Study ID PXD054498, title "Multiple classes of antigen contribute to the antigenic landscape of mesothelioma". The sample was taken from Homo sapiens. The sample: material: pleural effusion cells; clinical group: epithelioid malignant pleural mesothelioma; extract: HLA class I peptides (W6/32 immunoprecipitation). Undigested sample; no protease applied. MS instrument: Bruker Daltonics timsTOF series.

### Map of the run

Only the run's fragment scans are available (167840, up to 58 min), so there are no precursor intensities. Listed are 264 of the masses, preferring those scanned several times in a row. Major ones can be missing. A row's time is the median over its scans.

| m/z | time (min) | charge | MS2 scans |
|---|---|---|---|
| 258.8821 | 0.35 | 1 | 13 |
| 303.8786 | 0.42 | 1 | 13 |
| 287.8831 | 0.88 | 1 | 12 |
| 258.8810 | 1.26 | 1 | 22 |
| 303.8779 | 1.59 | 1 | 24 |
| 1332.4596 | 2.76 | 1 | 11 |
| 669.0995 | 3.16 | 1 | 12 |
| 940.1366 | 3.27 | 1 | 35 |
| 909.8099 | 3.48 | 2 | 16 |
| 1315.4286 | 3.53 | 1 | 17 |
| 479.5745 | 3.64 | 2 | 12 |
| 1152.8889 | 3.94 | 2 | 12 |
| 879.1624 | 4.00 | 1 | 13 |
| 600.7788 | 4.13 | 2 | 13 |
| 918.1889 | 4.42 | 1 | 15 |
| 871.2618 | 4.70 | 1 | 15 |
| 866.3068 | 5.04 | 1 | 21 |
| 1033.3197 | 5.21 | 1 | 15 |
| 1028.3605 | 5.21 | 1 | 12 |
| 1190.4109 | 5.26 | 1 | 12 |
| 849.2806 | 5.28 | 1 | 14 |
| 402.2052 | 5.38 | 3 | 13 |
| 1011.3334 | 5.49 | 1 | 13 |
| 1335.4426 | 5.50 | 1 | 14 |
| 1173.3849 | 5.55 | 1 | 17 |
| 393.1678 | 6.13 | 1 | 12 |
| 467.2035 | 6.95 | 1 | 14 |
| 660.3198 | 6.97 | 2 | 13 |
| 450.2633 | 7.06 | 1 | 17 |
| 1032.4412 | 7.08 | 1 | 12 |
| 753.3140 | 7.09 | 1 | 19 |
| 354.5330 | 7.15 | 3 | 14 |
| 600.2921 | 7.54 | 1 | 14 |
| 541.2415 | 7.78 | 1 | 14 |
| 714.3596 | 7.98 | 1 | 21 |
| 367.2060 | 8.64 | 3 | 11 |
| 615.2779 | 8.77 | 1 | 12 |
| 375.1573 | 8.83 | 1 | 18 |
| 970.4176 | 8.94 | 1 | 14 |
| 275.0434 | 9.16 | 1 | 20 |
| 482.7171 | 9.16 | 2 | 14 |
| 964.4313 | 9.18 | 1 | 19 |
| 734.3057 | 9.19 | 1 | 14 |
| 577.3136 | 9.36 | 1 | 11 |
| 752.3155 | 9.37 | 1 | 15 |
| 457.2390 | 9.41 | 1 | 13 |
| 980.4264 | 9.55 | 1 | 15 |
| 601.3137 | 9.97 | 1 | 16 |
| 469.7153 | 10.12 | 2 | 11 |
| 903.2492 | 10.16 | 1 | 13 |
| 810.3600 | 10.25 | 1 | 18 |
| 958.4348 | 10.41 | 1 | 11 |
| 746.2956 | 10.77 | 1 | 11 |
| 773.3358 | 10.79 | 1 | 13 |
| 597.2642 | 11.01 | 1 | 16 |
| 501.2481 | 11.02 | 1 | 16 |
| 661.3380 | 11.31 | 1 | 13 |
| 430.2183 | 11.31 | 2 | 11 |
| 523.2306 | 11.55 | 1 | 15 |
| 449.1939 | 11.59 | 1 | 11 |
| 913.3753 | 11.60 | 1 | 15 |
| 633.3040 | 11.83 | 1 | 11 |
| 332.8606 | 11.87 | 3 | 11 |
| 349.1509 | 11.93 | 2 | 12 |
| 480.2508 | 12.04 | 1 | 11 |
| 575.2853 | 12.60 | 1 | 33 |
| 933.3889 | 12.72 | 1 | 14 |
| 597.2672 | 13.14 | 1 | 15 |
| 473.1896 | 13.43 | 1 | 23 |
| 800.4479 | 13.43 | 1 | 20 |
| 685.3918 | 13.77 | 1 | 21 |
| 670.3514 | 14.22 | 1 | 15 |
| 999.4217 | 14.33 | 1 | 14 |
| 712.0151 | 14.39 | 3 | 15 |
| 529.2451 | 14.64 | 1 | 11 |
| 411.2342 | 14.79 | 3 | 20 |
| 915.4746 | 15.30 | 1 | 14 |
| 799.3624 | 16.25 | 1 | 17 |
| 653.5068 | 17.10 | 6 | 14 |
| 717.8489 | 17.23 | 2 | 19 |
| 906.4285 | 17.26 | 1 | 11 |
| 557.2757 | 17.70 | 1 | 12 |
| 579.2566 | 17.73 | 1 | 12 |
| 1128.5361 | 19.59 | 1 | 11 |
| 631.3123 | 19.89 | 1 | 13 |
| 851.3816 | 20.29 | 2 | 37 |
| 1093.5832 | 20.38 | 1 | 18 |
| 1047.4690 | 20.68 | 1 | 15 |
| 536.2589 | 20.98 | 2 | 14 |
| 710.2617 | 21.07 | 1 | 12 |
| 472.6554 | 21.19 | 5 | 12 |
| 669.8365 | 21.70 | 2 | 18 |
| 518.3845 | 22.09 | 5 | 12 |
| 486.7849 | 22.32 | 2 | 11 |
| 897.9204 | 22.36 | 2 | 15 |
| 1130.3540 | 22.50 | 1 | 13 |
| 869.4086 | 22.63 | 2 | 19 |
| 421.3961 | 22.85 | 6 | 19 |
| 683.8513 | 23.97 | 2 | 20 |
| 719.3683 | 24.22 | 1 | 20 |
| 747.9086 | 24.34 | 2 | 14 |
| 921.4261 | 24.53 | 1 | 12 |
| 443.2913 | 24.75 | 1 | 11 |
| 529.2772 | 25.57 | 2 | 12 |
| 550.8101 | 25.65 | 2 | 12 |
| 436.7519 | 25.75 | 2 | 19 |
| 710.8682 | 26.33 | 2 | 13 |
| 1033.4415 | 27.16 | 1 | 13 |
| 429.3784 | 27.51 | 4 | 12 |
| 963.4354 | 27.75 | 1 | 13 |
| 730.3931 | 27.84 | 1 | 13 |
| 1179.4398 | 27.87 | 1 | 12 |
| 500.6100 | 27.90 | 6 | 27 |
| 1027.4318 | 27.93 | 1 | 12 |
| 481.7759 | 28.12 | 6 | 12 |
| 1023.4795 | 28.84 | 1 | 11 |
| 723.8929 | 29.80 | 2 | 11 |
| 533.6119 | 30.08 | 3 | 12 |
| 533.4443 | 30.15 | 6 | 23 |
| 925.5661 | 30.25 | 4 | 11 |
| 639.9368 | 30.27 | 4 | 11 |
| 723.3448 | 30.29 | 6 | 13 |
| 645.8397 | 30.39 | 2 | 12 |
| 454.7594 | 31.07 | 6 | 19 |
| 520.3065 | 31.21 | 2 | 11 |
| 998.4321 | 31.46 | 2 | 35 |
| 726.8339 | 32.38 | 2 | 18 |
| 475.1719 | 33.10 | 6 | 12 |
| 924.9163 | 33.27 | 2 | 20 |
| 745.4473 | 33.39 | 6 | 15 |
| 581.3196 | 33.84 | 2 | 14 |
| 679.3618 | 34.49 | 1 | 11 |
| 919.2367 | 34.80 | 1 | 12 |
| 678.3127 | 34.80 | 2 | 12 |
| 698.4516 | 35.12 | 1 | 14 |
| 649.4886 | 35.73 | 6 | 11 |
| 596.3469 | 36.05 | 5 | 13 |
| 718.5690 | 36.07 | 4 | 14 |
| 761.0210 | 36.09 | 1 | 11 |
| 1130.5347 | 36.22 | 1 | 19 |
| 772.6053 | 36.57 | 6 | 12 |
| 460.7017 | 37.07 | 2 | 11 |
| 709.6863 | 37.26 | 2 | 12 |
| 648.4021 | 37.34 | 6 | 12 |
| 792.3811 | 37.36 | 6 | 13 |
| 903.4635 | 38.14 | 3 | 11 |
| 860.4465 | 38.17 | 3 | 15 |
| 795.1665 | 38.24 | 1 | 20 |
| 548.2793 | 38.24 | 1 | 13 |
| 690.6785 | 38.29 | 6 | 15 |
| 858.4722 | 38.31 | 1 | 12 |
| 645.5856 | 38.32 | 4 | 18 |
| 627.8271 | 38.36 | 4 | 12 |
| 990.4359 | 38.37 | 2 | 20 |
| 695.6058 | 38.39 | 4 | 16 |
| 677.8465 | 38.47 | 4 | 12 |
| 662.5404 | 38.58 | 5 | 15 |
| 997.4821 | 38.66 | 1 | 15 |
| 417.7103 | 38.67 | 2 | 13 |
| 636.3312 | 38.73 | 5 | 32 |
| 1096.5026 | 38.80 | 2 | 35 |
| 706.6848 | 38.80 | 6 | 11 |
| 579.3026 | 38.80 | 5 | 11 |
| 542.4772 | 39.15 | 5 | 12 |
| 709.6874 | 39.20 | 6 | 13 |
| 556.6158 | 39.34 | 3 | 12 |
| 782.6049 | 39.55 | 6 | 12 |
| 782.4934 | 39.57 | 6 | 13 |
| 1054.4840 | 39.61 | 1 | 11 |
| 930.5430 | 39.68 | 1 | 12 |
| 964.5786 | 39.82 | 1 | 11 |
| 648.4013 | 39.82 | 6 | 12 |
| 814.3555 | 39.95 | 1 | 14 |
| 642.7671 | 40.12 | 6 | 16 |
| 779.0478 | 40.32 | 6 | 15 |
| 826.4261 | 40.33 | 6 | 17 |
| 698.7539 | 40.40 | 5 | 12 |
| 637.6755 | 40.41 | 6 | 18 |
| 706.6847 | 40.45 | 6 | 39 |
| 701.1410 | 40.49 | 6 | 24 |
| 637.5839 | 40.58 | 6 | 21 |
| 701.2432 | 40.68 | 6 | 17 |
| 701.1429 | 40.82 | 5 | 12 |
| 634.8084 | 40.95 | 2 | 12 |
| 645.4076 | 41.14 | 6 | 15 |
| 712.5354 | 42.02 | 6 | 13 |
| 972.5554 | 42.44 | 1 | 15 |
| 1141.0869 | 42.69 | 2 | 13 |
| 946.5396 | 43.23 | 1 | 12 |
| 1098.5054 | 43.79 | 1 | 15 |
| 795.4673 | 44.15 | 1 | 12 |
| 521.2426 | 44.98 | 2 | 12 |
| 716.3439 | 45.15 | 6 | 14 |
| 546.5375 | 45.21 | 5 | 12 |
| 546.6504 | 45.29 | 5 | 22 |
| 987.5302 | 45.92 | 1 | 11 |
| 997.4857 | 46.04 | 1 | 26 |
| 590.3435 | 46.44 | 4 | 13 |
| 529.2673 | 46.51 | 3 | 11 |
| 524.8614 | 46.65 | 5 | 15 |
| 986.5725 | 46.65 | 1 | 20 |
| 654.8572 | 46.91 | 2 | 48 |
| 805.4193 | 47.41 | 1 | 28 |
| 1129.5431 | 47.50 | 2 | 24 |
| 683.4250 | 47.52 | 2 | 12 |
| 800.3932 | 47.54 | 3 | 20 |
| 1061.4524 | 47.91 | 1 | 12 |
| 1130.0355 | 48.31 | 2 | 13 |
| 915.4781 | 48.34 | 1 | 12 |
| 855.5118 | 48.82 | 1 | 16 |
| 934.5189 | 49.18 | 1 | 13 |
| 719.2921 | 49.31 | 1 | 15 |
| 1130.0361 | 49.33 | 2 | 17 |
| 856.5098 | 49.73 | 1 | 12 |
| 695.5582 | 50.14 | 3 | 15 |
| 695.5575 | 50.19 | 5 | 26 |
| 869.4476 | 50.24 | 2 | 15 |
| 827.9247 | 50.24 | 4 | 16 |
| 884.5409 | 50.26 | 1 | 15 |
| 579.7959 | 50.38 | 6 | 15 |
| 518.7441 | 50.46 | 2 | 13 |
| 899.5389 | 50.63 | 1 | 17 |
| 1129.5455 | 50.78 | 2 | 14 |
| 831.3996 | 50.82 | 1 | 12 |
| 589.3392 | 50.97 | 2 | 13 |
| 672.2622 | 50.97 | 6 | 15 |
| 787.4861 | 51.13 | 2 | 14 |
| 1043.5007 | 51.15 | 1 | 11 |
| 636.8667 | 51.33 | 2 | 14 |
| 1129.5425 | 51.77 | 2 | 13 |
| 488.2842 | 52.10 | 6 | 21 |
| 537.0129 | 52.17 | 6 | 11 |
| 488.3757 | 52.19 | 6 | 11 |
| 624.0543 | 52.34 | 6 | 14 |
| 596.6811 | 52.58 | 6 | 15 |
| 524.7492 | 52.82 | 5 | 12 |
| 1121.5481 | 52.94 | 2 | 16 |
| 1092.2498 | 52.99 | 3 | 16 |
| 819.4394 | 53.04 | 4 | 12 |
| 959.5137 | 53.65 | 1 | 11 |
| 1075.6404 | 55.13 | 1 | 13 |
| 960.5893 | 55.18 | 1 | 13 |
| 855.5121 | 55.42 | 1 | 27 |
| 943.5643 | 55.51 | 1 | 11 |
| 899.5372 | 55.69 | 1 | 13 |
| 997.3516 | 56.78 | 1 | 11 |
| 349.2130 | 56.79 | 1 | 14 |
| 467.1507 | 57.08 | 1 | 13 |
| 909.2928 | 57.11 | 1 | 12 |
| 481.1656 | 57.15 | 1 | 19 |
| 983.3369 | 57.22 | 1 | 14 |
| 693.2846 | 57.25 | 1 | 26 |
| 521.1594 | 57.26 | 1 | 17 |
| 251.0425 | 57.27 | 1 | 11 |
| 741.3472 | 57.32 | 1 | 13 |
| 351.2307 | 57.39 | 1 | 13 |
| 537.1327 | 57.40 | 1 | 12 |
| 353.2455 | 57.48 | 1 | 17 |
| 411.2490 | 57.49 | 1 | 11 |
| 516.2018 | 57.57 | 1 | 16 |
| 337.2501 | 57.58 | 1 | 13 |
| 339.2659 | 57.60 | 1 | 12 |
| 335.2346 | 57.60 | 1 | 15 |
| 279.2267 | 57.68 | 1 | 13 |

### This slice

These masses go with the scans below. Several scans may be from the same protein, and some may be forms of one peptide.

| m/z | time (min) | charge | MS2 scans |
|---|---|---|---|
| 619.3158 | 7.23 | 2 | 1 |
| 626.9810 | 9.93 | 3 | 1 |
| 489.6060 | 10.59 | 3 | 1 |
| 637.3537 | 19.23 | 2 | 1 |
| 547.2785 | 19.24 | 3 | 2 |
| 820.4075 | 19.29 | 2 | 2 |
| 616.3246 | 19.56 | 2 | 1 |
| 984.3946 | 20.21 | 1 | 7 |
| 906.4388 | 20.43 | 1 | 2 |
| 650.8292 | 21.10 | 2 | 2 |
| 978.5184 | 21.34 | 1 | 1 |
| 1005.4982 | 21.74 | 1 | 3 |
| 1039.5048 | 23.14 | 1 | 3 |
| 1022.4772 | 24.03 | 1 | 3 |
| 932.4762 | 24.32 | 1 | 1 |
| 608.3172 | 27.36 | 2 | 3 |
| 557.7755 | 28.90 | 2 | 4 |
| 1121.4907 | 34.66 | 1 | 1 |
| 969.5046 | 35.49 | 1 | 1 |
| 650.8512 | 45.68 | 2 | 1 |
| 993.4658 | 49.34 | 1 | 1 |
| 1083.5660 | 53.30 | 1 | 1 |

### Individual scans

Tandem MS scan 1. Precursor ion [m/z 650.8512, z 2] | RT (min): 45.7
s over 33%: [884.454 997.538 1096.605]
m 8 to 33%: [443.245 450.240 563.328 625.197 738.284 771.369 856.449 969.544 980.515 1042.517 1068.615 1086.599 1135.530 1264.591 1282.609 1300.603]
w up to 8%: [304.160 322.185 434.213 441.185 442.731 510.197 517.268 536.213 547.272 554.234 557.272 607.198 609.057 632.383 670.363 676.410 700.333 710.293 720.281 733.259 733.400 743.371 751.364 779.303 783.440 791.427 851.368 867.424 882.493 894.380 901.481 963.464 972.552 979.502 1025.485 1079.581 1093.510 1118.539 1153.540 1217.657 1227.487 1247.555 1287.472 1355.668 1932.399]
Proposed peptide: DVNSQRALLVW, high, 99%
Protein: Paraneoplastic antigen Ma1 (PNMA1, Q8ND90)
Ions assigned:
304.160  y2
434.213  b8-NH3²⁺
442.731  b8²⁺
700.333  b6
743.371  a7
771.369  b7
856.449  a8
867.424  b8-NH3
884.454  b8
969.544  a9
972.552  y8
980.515  b9-NH3
997.538  b9
1068.615  a10
1079.581  b10-NH3
1086.599  y9
1096.605  b10

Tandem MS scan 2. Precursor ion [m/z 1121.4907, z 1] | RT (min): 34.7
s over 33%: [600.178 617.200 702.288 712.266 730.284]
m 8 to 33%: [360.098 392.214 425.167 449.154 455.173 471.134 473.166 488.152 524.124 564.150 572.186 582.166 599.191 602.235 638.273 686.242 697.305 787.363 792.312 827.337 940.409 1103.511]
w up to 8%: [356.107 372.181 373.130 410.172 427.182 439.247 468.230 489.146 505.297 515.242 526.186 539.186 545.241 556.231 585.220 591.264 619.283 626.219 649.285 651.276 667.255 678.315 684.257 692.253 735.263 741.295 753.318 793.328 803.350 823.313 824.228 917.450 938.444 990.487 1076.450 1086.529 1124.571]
Proposed peptide: QEDDEIPLY, high, 99%
Protein: Cytochrome c oxidase subunit 7A2, mitochondrial (COX7A2, P14406)
Ions assigned:
360.098  int EDD
373.130  b3
392.214  y3
471.134  b4-NH3
488.152  b4
489.146  int EDDE
505.297  y4
599.191  b5-H2O
600.178  b5-NH3
617.200  b5
702.288  a6
712.266  b6-H2O
730.284  b6
827.337  b7
940.409  b8

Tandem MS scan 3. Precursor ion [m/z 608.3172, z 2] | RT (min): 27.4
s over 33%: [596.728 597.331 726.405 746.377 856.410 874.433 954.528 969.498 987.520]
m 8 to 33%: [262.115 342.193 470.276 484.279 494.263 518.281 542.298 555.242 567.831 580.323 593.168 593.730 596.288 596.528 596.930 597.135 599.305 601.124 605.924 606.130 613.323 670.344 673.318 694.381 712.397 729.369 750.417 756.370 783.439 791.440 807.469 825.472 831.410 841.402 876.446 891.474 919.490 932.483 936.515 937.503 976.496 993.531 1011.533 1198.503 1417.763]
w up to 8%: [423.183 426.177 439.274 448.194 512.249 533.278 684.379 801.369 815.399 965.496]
Proposed peptide: EVIQKNLEGW, high, 99%
Protein: SH3 and PX domain-containing protein 2B (SH3PXD2B, A1X283)
Ions assigned:
262.115  y2
342.193  b3
484.279  int IQKN
494.263  y8²⁺
580.323  b5-H2O
599.305  precursor-H2O²⁺
694.381  b6-H2O
712.397  b6
729.369  y6-NH3
746.377  y6
807.469  b7-H2O
825.472  b7
856.410  y7-H2O
874.433  y7
936.515  b8-H2O
937.503  b8-NH3
954.528  b8
969.498  y8-H2O
987.520  y8
993.531  b9-H2O
1011.533  b9

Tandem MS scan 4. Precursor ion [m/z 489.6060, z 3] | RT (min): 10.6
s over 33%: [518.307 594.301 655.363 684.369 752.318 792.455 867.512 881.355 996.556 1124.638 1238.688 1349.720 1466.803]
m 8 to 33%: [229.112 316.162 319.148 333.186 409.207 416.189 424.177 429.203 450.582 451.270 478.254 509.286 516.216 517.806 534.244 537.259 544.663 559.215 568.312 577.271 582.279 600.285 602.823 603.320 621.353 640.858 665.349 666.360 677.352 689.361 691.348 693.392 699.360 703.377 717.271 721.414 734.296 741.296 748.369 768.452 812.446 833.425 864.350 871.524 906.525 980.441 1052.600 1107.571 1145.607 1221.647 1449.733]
Proposed peptide: VENKEVLHGKKW, high, 99%
Protein: Protein mono-ADP-ribosyltransferase PARP14 (PARP14, Q460N5)
Ions assigned:
229.112  b2
316.162  y2-NH3
333.186  y2
451.270  int HGKK
518.307  y4
582.279  b5-H2O
600.285  b5
655.363  y5
684.369  y11²⁺
699.360  b6
768.452  y6
812.446  b7
867.512  y7
996.556  y8
1124.638  y9
1221.647  y10-NH3
1238.688  y10
1349.720  y11-H2O
1466.803  precursor

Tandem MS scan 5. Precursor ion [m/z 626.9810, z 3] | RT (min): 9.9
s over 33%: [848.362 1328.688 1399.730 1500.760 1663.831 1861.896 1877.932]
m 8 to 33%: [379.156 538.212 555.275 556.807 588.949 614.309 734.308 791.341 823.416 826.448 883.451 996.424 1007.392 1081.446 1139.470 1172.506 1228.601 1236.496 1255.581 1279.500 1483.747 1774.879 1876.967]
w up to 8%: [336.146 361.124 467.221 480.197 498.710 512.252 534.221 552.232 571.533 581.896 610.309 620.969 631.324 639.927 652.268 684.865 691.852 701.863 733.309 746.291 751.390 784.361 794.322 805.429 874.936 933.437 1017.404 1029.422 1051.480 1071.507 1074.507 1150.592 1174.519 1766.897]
Proposed peptide: NTYTATDTKGHSLSVQR, high, 98%
Protein: Protein mono-ADP-ribosyltransferase PARP14 (PARP14, Q460N5)
Ions assigned:
336.146  int YTA
379.156  b3
480.197  b4
498.710  b9²⁺
534.221  b5-NH3
555.275  y15³⁺
556.807  y10²⁺
614.309  y11²⁺
620.969  precursor-H2O³⁺
652.268  b6
691.852  y13-NH3²⁺
823.416  y15-H2O²⁺
826.448  y7
883.451  y8
996.424  b9
1172.506  b11-H2O
1328.688  y12
1399.730  y13
1483.747  y14-NH3
1500.760  y14
1663.831  y15

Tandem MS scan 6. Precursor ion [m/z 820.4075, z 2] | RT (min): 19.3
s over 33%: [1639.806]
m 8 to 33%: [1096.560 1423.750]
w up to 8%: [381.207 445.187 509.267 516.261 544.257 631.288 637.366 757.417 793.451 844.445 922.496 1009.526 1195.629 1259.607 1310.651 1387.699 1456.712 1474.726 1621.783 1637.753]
Proposed peptide: SEIDVSSEGVKGAKSF, high, 99%
Protein: EF-hand domain-containing protein D2 (EFHD2, Q96C19)
Ions assigned:
381.207  y3
445.187  b4
509.267  y5
516.261  a5
544.257  b5
631.288  b6
637.366  y6
793.451  y8
922.496  y9
1009.526  y10
1096.560  y11
1195.629  y12
1259.607  b13
1310.651  y13
1387.699  b14
1423.750  y14
1456.712  b15-H2O
1474.726  b15
1639.806  precursor

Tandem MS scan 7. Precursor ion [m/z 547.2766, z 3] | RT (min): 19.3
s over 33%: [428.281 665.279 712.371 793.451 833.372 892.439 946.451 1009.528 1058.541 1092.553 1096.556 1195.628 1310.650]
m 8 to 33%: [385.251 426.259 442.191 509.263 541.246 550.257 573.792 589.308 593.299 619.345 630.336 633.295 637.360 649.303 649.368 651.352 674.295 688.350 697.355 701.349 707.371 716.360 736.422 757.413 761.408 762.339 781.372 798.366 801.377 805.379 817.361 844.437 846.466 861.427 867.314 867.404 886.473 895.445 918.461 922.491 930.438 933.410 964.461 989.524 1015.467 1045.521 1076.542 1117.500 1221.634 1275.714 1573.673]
The same neutral mass as scan 6, in a different charge state and at about the same time. Recurring here: that scan's y5, y6, y8, y9, y10, y11, y12 and y13.
Proposed peptide: SEIDVSSEGVKGAKSF, high, 99%
Protein: EF-hand domain-containing protein D2 (EFHD2, Q96C19)
Ions assigned:
385.251  int KGAK
509.263  y5
589.308  y12-H2O²⁺
619.345  y6-H2O
637.360  y6
712.371  y14²⁺
736.422  y7
793.451  y8
922.491  y9
1009.528  y10
1096.556  y11
1195.628  y12
1310.650  y13

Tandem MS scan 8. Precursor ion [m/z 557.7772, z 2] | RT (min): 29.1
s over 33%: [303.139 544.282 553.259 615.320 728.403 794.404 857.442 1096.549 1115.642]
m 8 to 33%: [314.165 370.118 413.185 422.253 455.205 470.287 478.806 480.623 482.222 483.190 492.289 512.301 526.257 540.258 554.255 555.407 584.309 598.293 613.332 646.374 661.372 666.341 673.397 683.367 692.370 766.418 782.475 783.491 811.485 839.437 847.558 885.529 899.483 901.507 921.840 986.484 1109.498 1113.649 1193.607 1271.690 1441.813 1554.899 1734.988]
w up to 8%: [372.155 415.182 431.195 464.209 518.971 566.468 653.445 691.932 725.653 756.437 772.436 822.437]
Proposed peptide: QEELALQHF, high, 99%
Protein: TNF receptor-associated factor 1 (TRAF1, Q13077)
Ions assigned:
303.139  y2
314.165  int ELA
370.118  b3-NH3
413.185  y3-H2O
431.195  y3
482.222  b4-H2O
544.282  y4
553.259  b5-H2O
554.255  b5-H2O+i
598.293  y5-NH3
615.320  y5
666.341  b6-H2O
728.403  y6
794.404  b7-H2O
839.437  y7-H2O
857.442  y7
986.484  y8

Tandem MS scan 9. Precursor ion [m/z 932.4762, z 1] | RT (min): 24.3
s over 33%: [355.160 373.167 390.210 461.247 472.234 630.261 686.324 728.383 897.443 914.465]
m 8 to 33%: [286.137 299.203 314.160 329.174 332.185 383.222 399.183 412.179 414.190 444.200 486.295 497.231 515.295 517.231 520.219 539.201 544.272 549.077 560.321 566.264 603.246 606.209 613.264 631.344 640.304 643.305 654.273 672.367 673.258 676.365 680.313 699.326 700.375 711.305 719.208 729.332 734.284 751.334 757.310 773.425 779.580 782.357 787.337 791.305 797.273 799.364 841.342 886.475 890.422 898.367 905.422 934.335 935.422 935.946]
Proposed peptide: DVSAVAKGW, high, 99%
Protein: GPI ethanolamine phosphate transferase 1 (PIGN, O95427)
Ions assigned:
299.203  int VAK
329.174  int SAVA
355.160  b4-H2O
373.167  b4
390.210  y3
461.247  y4
472.234  b5
560.321  y5
631.344  y6
700.375  y7-H2O
728.383  b8
914.465  precursor-H2O

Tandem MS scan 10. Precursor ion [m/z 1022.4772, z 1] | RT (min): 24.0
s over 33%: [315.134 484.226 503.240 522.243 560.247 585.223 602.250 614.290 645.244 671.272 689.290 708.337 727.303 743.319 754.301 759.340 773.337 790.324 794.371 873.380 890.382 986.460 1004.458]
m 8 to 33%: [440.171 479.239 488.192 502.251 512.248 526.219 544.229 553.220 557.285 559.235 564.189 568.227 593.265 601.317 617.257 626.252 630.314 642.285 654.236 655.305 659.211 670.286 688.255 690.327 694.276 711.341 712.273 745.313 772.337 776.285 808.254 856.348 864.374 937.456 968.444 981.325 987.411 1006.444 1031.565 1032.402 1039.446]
Proposed peptide: WQADTSTTL, fairly high, 90%
Protein: Protein mono-ADP-ribosyltransferase PARP14 (PARP14, Q460N5)
Ions assigned:
315.134  b2
585.223  b5-NH3
602.250  b5
671.272  b6-H2O
689.290  b6
690.327  y7-H2O
708.337  y7
772.337  b7-H2O
790.324  b7
873.380  b8-H2O
1004.458  precursor-H2O

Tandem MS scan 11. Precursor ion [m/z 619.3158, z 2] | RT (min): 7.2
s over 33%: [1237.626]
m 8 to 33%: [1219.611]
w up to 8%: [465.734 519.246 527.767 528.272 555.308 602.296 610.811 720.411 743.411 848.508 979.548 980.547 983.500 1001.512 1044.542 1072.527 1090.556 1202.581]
Proposed peptide: EEMKQRKAAF, high, 99%
Protein: EF-hand domain-containing protein D2 (EFHD2, Q96C19)
Ions assigned:
465.734  b7²⁺
527.767  b9-H2O²⁺
528.272  b9-NH3²⁺
610.811  precursor-NH3²⁺
720.411  y6
848.508  y7
979.548  y8
983.500  b8-H2O
1001.512  b8
1044.542  a9
1072.527  b9
1090.556  y9-H2O
1237.626  precursor

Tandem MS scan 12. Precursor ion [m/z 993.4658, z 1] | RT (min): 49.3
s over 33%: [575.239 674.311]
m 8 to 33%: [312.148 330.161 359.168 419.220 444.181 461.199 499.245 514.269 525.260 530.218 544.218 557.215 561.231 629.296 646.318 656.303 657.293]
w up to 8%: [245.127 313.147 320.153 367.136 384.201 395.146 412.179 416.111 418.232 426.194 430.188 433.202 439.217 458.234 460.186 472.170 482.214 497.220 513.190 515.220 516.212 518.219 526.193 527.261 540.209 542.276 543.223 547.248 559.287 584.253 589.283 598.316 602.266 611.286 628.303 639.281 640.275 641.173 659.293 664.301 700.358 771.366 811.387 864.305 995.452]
Proposed peptide: DTIMNVPGF, high, 99%
Protein: Mitochondrial dynamics protein MIEF1 (MIEF1, Q9NQG6)
Ions assigned:
245.127  int IM
320.153  y3
330.161  b3
359.168  int IMN
419.220  y4
433.202  a4
458.234  int IMNV
461.199  b4
547.248  a5
575.239  b5
646.318  a6
656.303  b6-H2O
657.293  b6-NH3
664.301  y6
674.311  b6
771.366  b7

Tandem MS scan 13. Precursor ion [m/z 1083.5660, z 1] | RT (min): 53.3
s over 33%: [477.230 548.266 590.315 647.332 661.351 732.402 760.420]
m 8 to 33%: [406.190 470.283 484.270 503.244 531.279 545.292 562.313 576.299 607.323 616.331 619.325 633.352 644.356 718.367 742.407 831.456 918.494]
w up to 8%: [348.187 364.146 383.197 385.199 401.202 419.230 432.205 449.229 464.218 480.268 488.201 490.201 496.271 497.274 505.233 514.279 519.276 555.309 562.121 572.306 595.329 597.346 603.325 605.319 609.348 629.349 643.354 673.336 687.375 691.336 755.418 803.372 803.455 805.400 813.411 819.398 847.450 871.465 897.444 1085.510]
Proposed peptide: AIYELAVASF, high, 99%
Protein: Cytochrome c oxidase subunit 7A2, mitochondrial (COX7A2, P14406)
Ions assigned:
348.187  b3
406.190  int IYE
477.230  b4
519.276  int IYEL
562.313  a5
572.306  b5-H2O
590.315  b5
633.352  a6
661.351  b6
718.367  y7-H2O
742.407  b7-H2O
760.420  b7
803.455  a8
831.456  b8
918.494  b9

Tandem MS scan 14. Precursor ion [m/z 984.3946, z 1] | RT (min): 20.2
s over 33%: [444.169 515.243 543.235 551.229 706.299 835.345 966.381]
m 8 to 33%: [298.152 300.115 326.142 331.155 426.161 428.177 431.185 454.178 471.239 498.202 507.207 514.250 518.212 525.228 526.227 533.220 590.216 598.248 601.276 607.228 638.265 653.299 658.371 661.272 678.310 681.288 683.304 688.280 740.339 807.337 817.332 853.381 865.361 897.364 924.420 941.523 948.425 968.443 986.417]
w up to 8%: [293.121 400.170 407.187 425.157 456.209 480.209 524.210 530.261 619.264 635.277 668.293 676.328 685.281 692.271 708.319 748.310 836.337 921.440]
Proposed peptide: SPDSGVYEM, high, 99%
Protein: Protein mono-ADP-ribosyltransferase PARP14 (PARP14, Q460N5)
Ions assigned:
300.115  b3
407.187  int SGVY
426.161  b5-H2O
444.169  b5
456.209  int PDSGV
515.243  a6
525.228  b6-H2O
543.235  b6
598.248  y5
619.264  int PDSGVY
678.310  a7
685.281  y6
688.280  b7-H2O
706.299  b7
807.337  a8
817.332  b8-H2O
835.345  b8
836.337  b8+i
897.364  y8
966.381  precursor-H2O

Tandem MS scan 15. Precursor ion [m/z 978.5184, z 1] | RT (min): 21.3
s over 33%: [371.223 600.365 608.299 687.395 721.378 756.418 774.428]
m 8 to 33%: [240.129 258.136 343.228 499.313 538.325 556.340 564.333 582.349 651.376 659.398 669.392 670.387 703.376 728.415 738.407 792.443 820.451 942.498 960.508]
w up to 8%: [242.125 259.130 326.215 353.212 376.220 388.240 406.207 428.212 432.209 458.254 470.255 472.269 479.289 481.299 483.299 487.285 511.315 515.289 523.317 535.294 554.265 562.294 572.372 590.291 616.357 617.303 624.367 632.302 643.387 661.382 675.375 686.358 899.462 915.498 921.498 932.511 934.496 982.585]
Proposed peptide: GTVLKTSSW, high, 99%
Protein: Protein mono-ADP-ribosyltransferase PARP14 (PARP14, Q460N5)
Ions assigned:
258.136  b3
343.228  a4
353.212  b4-H2O
371.223  b4
481.299  b5-H2O
499.313  b5
572.372  a6
582.349  b6-H2O
590.291  y5-H2O
600.365  b6
608.299  y5
659.398  a7
669.392  b7-H2O
670.387  b7-H2O+i
687.395  b7
703.376  y6-H2O
721.378  y6
756.418  b8-H2O
774.428  b8
820.451  y7
921.498  y8
960.508  precursor-H2O

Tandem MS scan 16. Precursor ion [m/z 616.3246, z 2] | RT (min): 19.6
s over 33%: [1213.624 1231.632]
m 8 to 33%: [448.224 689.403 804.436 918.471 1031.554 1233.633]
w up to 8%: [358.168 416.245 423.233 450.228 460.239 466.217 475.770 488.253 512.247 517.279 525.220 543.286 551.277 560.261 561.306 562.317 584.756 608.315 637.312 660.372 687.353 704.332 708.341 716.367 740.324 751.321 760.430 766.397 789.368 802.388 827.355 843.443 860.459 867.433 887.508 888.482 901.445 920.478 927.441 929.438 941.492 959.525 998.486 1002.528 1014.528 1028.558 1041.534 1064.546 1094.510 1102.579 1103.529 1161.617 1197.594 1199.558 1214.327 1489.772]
Proposed peptide: no reliable match

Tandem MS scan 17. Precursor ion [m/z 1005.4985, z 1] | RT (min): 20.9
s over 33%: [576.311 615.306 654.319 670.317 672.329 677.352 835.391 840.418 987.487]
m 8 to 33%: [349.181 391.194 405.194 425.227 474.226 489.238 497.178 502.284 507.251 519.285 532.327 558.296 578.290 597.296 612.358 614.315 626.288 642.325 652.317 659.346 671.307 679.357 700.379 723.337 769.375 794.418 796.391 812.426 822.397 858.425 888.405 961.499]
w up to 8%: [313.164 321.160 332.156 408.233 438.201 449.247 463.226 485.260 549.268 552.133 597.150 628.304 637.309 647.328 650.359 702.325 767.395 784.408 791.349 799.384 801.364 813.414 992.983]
Proposed peptide: VAYGKGTYF, high, 99%
Protein: Protein mono-ADP-ribosyltransferase PARP14 (PARP14, Q460N5)
Ions assigned:
349.181  int YGK
391.194  b4
519.285  b5
558.296  b6-H2O
576.311  b6
597.296  y5-H2O
615.306  y5
654.319  y6-H2O
659.346  b7-H2O
672.329  y6
677.352  b7
812.426  a8
822.397  b8-H2O
835.391  y7
840.418  b8
888.405  y8-H2O
987.487  precursor-H2O

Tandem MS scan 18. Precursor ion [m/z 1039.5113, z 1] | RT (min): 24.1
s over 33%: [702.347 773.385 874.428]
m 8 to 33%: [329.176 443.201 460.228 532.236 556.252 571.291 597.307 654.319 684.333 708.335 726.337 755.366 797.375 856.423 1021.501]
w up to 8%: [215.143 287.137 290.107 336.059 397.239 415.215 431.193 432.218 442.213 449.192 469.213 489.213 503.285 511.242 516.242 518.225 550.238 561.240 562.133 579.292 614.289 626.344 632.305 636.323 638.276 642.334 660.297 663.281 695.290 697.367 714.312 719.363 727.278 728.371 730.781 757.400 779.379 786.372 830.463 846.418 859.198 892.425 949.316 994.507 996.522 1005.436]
Proposed peptide: EIAEKMATF, high, 99%
Protein: Choline kinase alpha (CHKA, P35790)
Ions assigned:
215.143  a2
329.176  int AEK
415.215  a4
432.218  int KMAT
443.201  b4
469.213  y4
571.291  b5
579.292  y5-H2O
597.307  y5
684.333  b6-H2O
702.347  b6
708.335  y6-H2O
726.337  y6
755.366  b7-H2O
773.385  b7
779.379  y7-H2O
797.375  y7
856.423  b8-H2O
874.428  b8
892.425  y8-H2O
1021.501  precursor-H2O

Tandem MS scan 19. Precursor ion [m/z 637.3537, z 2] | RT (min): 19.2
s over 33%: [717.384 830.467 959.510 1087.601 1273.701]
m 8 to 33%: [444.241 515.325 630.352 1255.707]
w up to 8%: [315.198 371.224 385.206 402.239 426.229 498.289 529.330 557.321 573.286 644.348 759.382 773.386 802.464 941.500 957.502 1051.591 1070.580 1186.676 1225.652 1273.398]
Proposed peptide: SVKEISDIVQR, high, 99%
Protein: Tyrosine-protein kinase ABL1 (ABL1, P00519)
Ions assigned:
315.198  b3
371.224  int KEI
402.239  y3
426.229  b4-H2O
444.241  b4
515.325  y4
529.330  a5
557.321  b5
630.352  y5
644.348  b6
717.384  y6
759.382  b7
830.467  y7
941.500  y8-H2O
959.510  y8
1070.580  y9-NH3
1087.601  y9
1186.676  y10
1273.701  precursor

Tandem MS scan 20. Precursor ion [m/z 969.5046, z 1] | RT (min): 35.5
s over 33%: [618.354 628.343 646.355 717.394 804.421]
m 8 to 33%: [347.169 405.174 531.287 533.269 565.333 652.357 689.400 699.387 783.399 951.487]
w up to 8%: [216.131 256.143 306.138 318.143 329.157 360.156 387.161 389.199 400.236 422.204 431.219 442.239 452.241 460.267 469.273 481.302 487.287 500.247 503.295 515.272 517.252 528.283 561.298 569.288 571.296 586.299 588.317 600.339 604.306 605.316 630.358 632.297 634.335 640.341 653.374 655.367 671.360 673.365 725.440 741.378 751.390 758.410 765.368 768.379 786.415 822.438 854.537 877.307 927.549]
Proposed peptide: SVMSKLASF, high, 99%
Protein: Protein mono-ADP-ribosyltransferase PARP14 (PARP14, Q460N5)
Ions assigned:
216.131  int SK
306.138  y3-H2O
318.143  b3
329.157  int MSK-H2O
347.169  int MSK
387.161  b4-H2O
405.174  b4
515.272  b5-H2O
533.269  b5
565.333  y5
618.354  a6
628.343  b6-H2O
634.335  y6-H2O
646.355  b6
652.357  y6
689.400  a7
699.387  b7-H2O
717.394  b7
765.368  y7-H2O
783.399  y7
786.415  b8-H2O
804.421  b8
951.487  precursor-H2O

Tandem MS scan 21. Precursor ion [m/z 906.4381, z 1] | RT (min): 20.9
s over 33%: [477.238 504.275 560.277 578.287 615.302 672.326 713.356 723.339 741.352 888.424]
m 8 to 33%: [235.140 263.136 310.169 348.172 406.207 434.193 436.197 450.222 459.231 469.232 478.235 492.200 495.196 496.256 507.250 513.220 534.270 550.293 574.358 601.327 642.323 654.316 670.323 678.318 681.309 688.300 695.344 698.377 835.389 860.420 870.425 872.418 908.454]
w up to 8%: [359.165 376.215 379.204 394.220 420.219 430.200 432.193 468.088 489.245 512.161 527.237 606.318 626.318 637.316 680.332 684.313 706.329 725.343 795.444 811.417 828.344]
Against scan 17, the neutral mass is about 99.06 Da lighter. Recurring here: that scan's y5, y6 and y7. Moved by the same mass: that scan's b5 to 420.219 (b4 here), b7 to 578.287 (b6 here), b8 to 741.352 (b7 here).
Proposed peptide: AYGKGTYF, high, 99%
Protein: Protein mono-ADP-ribosyltransferase PARP14 (PARP14, Q460N5)
Ions assigned:
406.207  int YGKG
420.219  b4
430.200  y3
459.231  b5-H2O
477.238  b5
478.235  b5+i
550.293  a6
560.277  b6-H2O
578.287  b6
615.302  y5
654.316  y6-H2O
672.326  y6
713.356  a7
723.339  b7-H2O
741.352  b7
835.389  y7
888.424  precursor-H2O

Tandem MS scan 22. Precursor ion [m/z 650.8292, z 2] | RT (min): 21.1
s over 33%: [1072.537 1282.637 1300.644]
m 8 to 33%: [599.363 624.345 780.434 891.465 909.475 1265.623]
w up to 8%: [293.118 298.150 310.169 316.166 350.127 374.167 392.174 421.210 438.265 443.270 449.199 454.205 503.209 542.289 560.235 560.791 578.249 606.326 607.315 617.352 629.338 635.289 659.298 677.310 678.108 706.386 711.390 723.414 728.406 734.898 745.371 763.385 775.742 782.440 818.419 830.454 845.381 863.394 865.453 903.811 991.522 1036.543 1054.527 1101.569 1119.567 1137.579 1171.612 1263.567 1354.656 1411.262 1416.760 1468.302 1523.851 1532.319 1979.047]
Proposed peptide: EVYEGVWKKY, high, 99%
Protein: Tyrosine-protein kinase ABL1 (ABL1, P00519)
Ions assigned:
310.169  y2
350.127  int YEG
374.167  b3-H2O
392.174  b3
438.265  y3
443.270  int WKK
449.199  int VYEG
503.209  b4-H2O
560.235  b5-H2O
578.249  b5
606.326  y4-H2O
607.315  y4-NH3
624.345  y4
659.298  b6-H2O
677.310  b6
706.386  y5-NH3
723.414  y5
763.385  y6-NH3
780.434  y6
845.381  b7-H2O
863.394  b7
891.465  y7-H2O
909.475  y7
1054.527  y8-H2O
1072.537  y8
1101.569  b9-H2O
1119.567  b9
1171.612  y9
1300.644  precursor

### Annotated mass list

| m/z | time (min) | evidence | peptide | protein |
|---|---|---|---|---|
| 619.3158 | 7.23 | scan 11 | EEMKQRKAAF | EFHD2 |
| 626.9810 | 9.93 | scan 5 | NTYTATDTKGHSLSVQR | PARP14 |
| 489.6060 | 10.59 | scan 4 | VENKEVLHGKKW | PARP14 |
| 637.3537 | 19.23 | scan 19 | SVKEISDIVQR | ABL1 |
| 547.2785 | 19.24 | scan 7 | SEIDVSSEGVKGAKSF | EFHD2 |
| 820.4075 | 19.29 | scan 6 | SEIDVSSEGVKGAKSF | EFHD2 |
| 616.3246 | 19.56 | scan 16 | unknown | - |
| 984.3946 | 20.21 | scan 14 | SPDSGVYEM | PARP14 |
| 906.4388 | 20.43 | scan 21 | AYGKGTYF | PARP14 |
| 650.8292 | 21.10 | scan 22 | EVYEGVWKKY | ABL1 |
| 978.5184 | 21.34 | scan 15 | GTVLKTSSW | PARP14 |
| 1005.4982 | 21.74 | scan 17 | VAYGKGTYF | PARP14 |
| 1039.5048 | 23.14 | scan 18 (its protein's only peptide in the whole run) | EIAEKMATF | CHKA (rests on one peptide) |
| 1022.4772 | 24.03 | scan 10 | WQADTSTTL | PARP14 |
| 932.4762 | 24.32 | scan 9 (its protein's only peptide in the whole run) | DVSAVAKGW | PIGN (rests on one peptide) |
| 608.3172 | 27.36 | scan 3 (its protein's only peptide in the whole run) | EVIQKNLEGW | SH3PXD2B (rests on one peptide) |
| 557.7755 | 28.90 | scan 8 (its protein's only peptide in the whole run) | QEELALQHF | TRAF1 (rests on one peptide) |
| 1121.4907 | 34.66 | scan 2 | QEDDEIPLY | COX7A2 |
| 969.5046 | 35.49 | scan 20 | SVMSKLASF | PARP14 |
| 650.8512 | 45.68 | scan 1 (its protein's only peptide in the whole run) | DVNSQRALLVW | PNMA1 (rests on one peptide) |
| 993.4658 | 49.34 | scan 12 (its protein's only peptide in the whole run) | DTIMNVPGF | MIEF1 (rests on one peptide) |
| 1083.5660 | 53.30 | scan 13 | AIYELAVASF | COX7A2 |

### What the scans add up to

- Scans 2 and 13: 2 peptides of Cytochrome c oxidase subunit 7A2, mitochondrial (COX7A2, P14406). These scans cover residues 36-44 and 69-78 of its 83 residues.
- Scans 4, 5, 10, 14, 15, 17, 20 and 21: 8 peptides of Protein mono-ADP-ribosyltransferase PARP14 (PARP14, Q460N5). These scans cover residues 383-391, 603-614, 1074-1082, 1214-1222, 1396-1404, 1581-1597 and 1707-1715 of its 1801 residues.
- Scans 6, 7 and 11: 2 peptides of EF-hand domain-containing protein D2 (EFHD2, Q96C19). These scans cover residues 178-193 and 223-232 of its 240 residues.
- Scans 19 and 22: 2 peptides of Tyrosine-protein kinase ABL1 (ABL1, P00519). These scans cover residues 255-264 and 1120-1130 of its 1130 residues.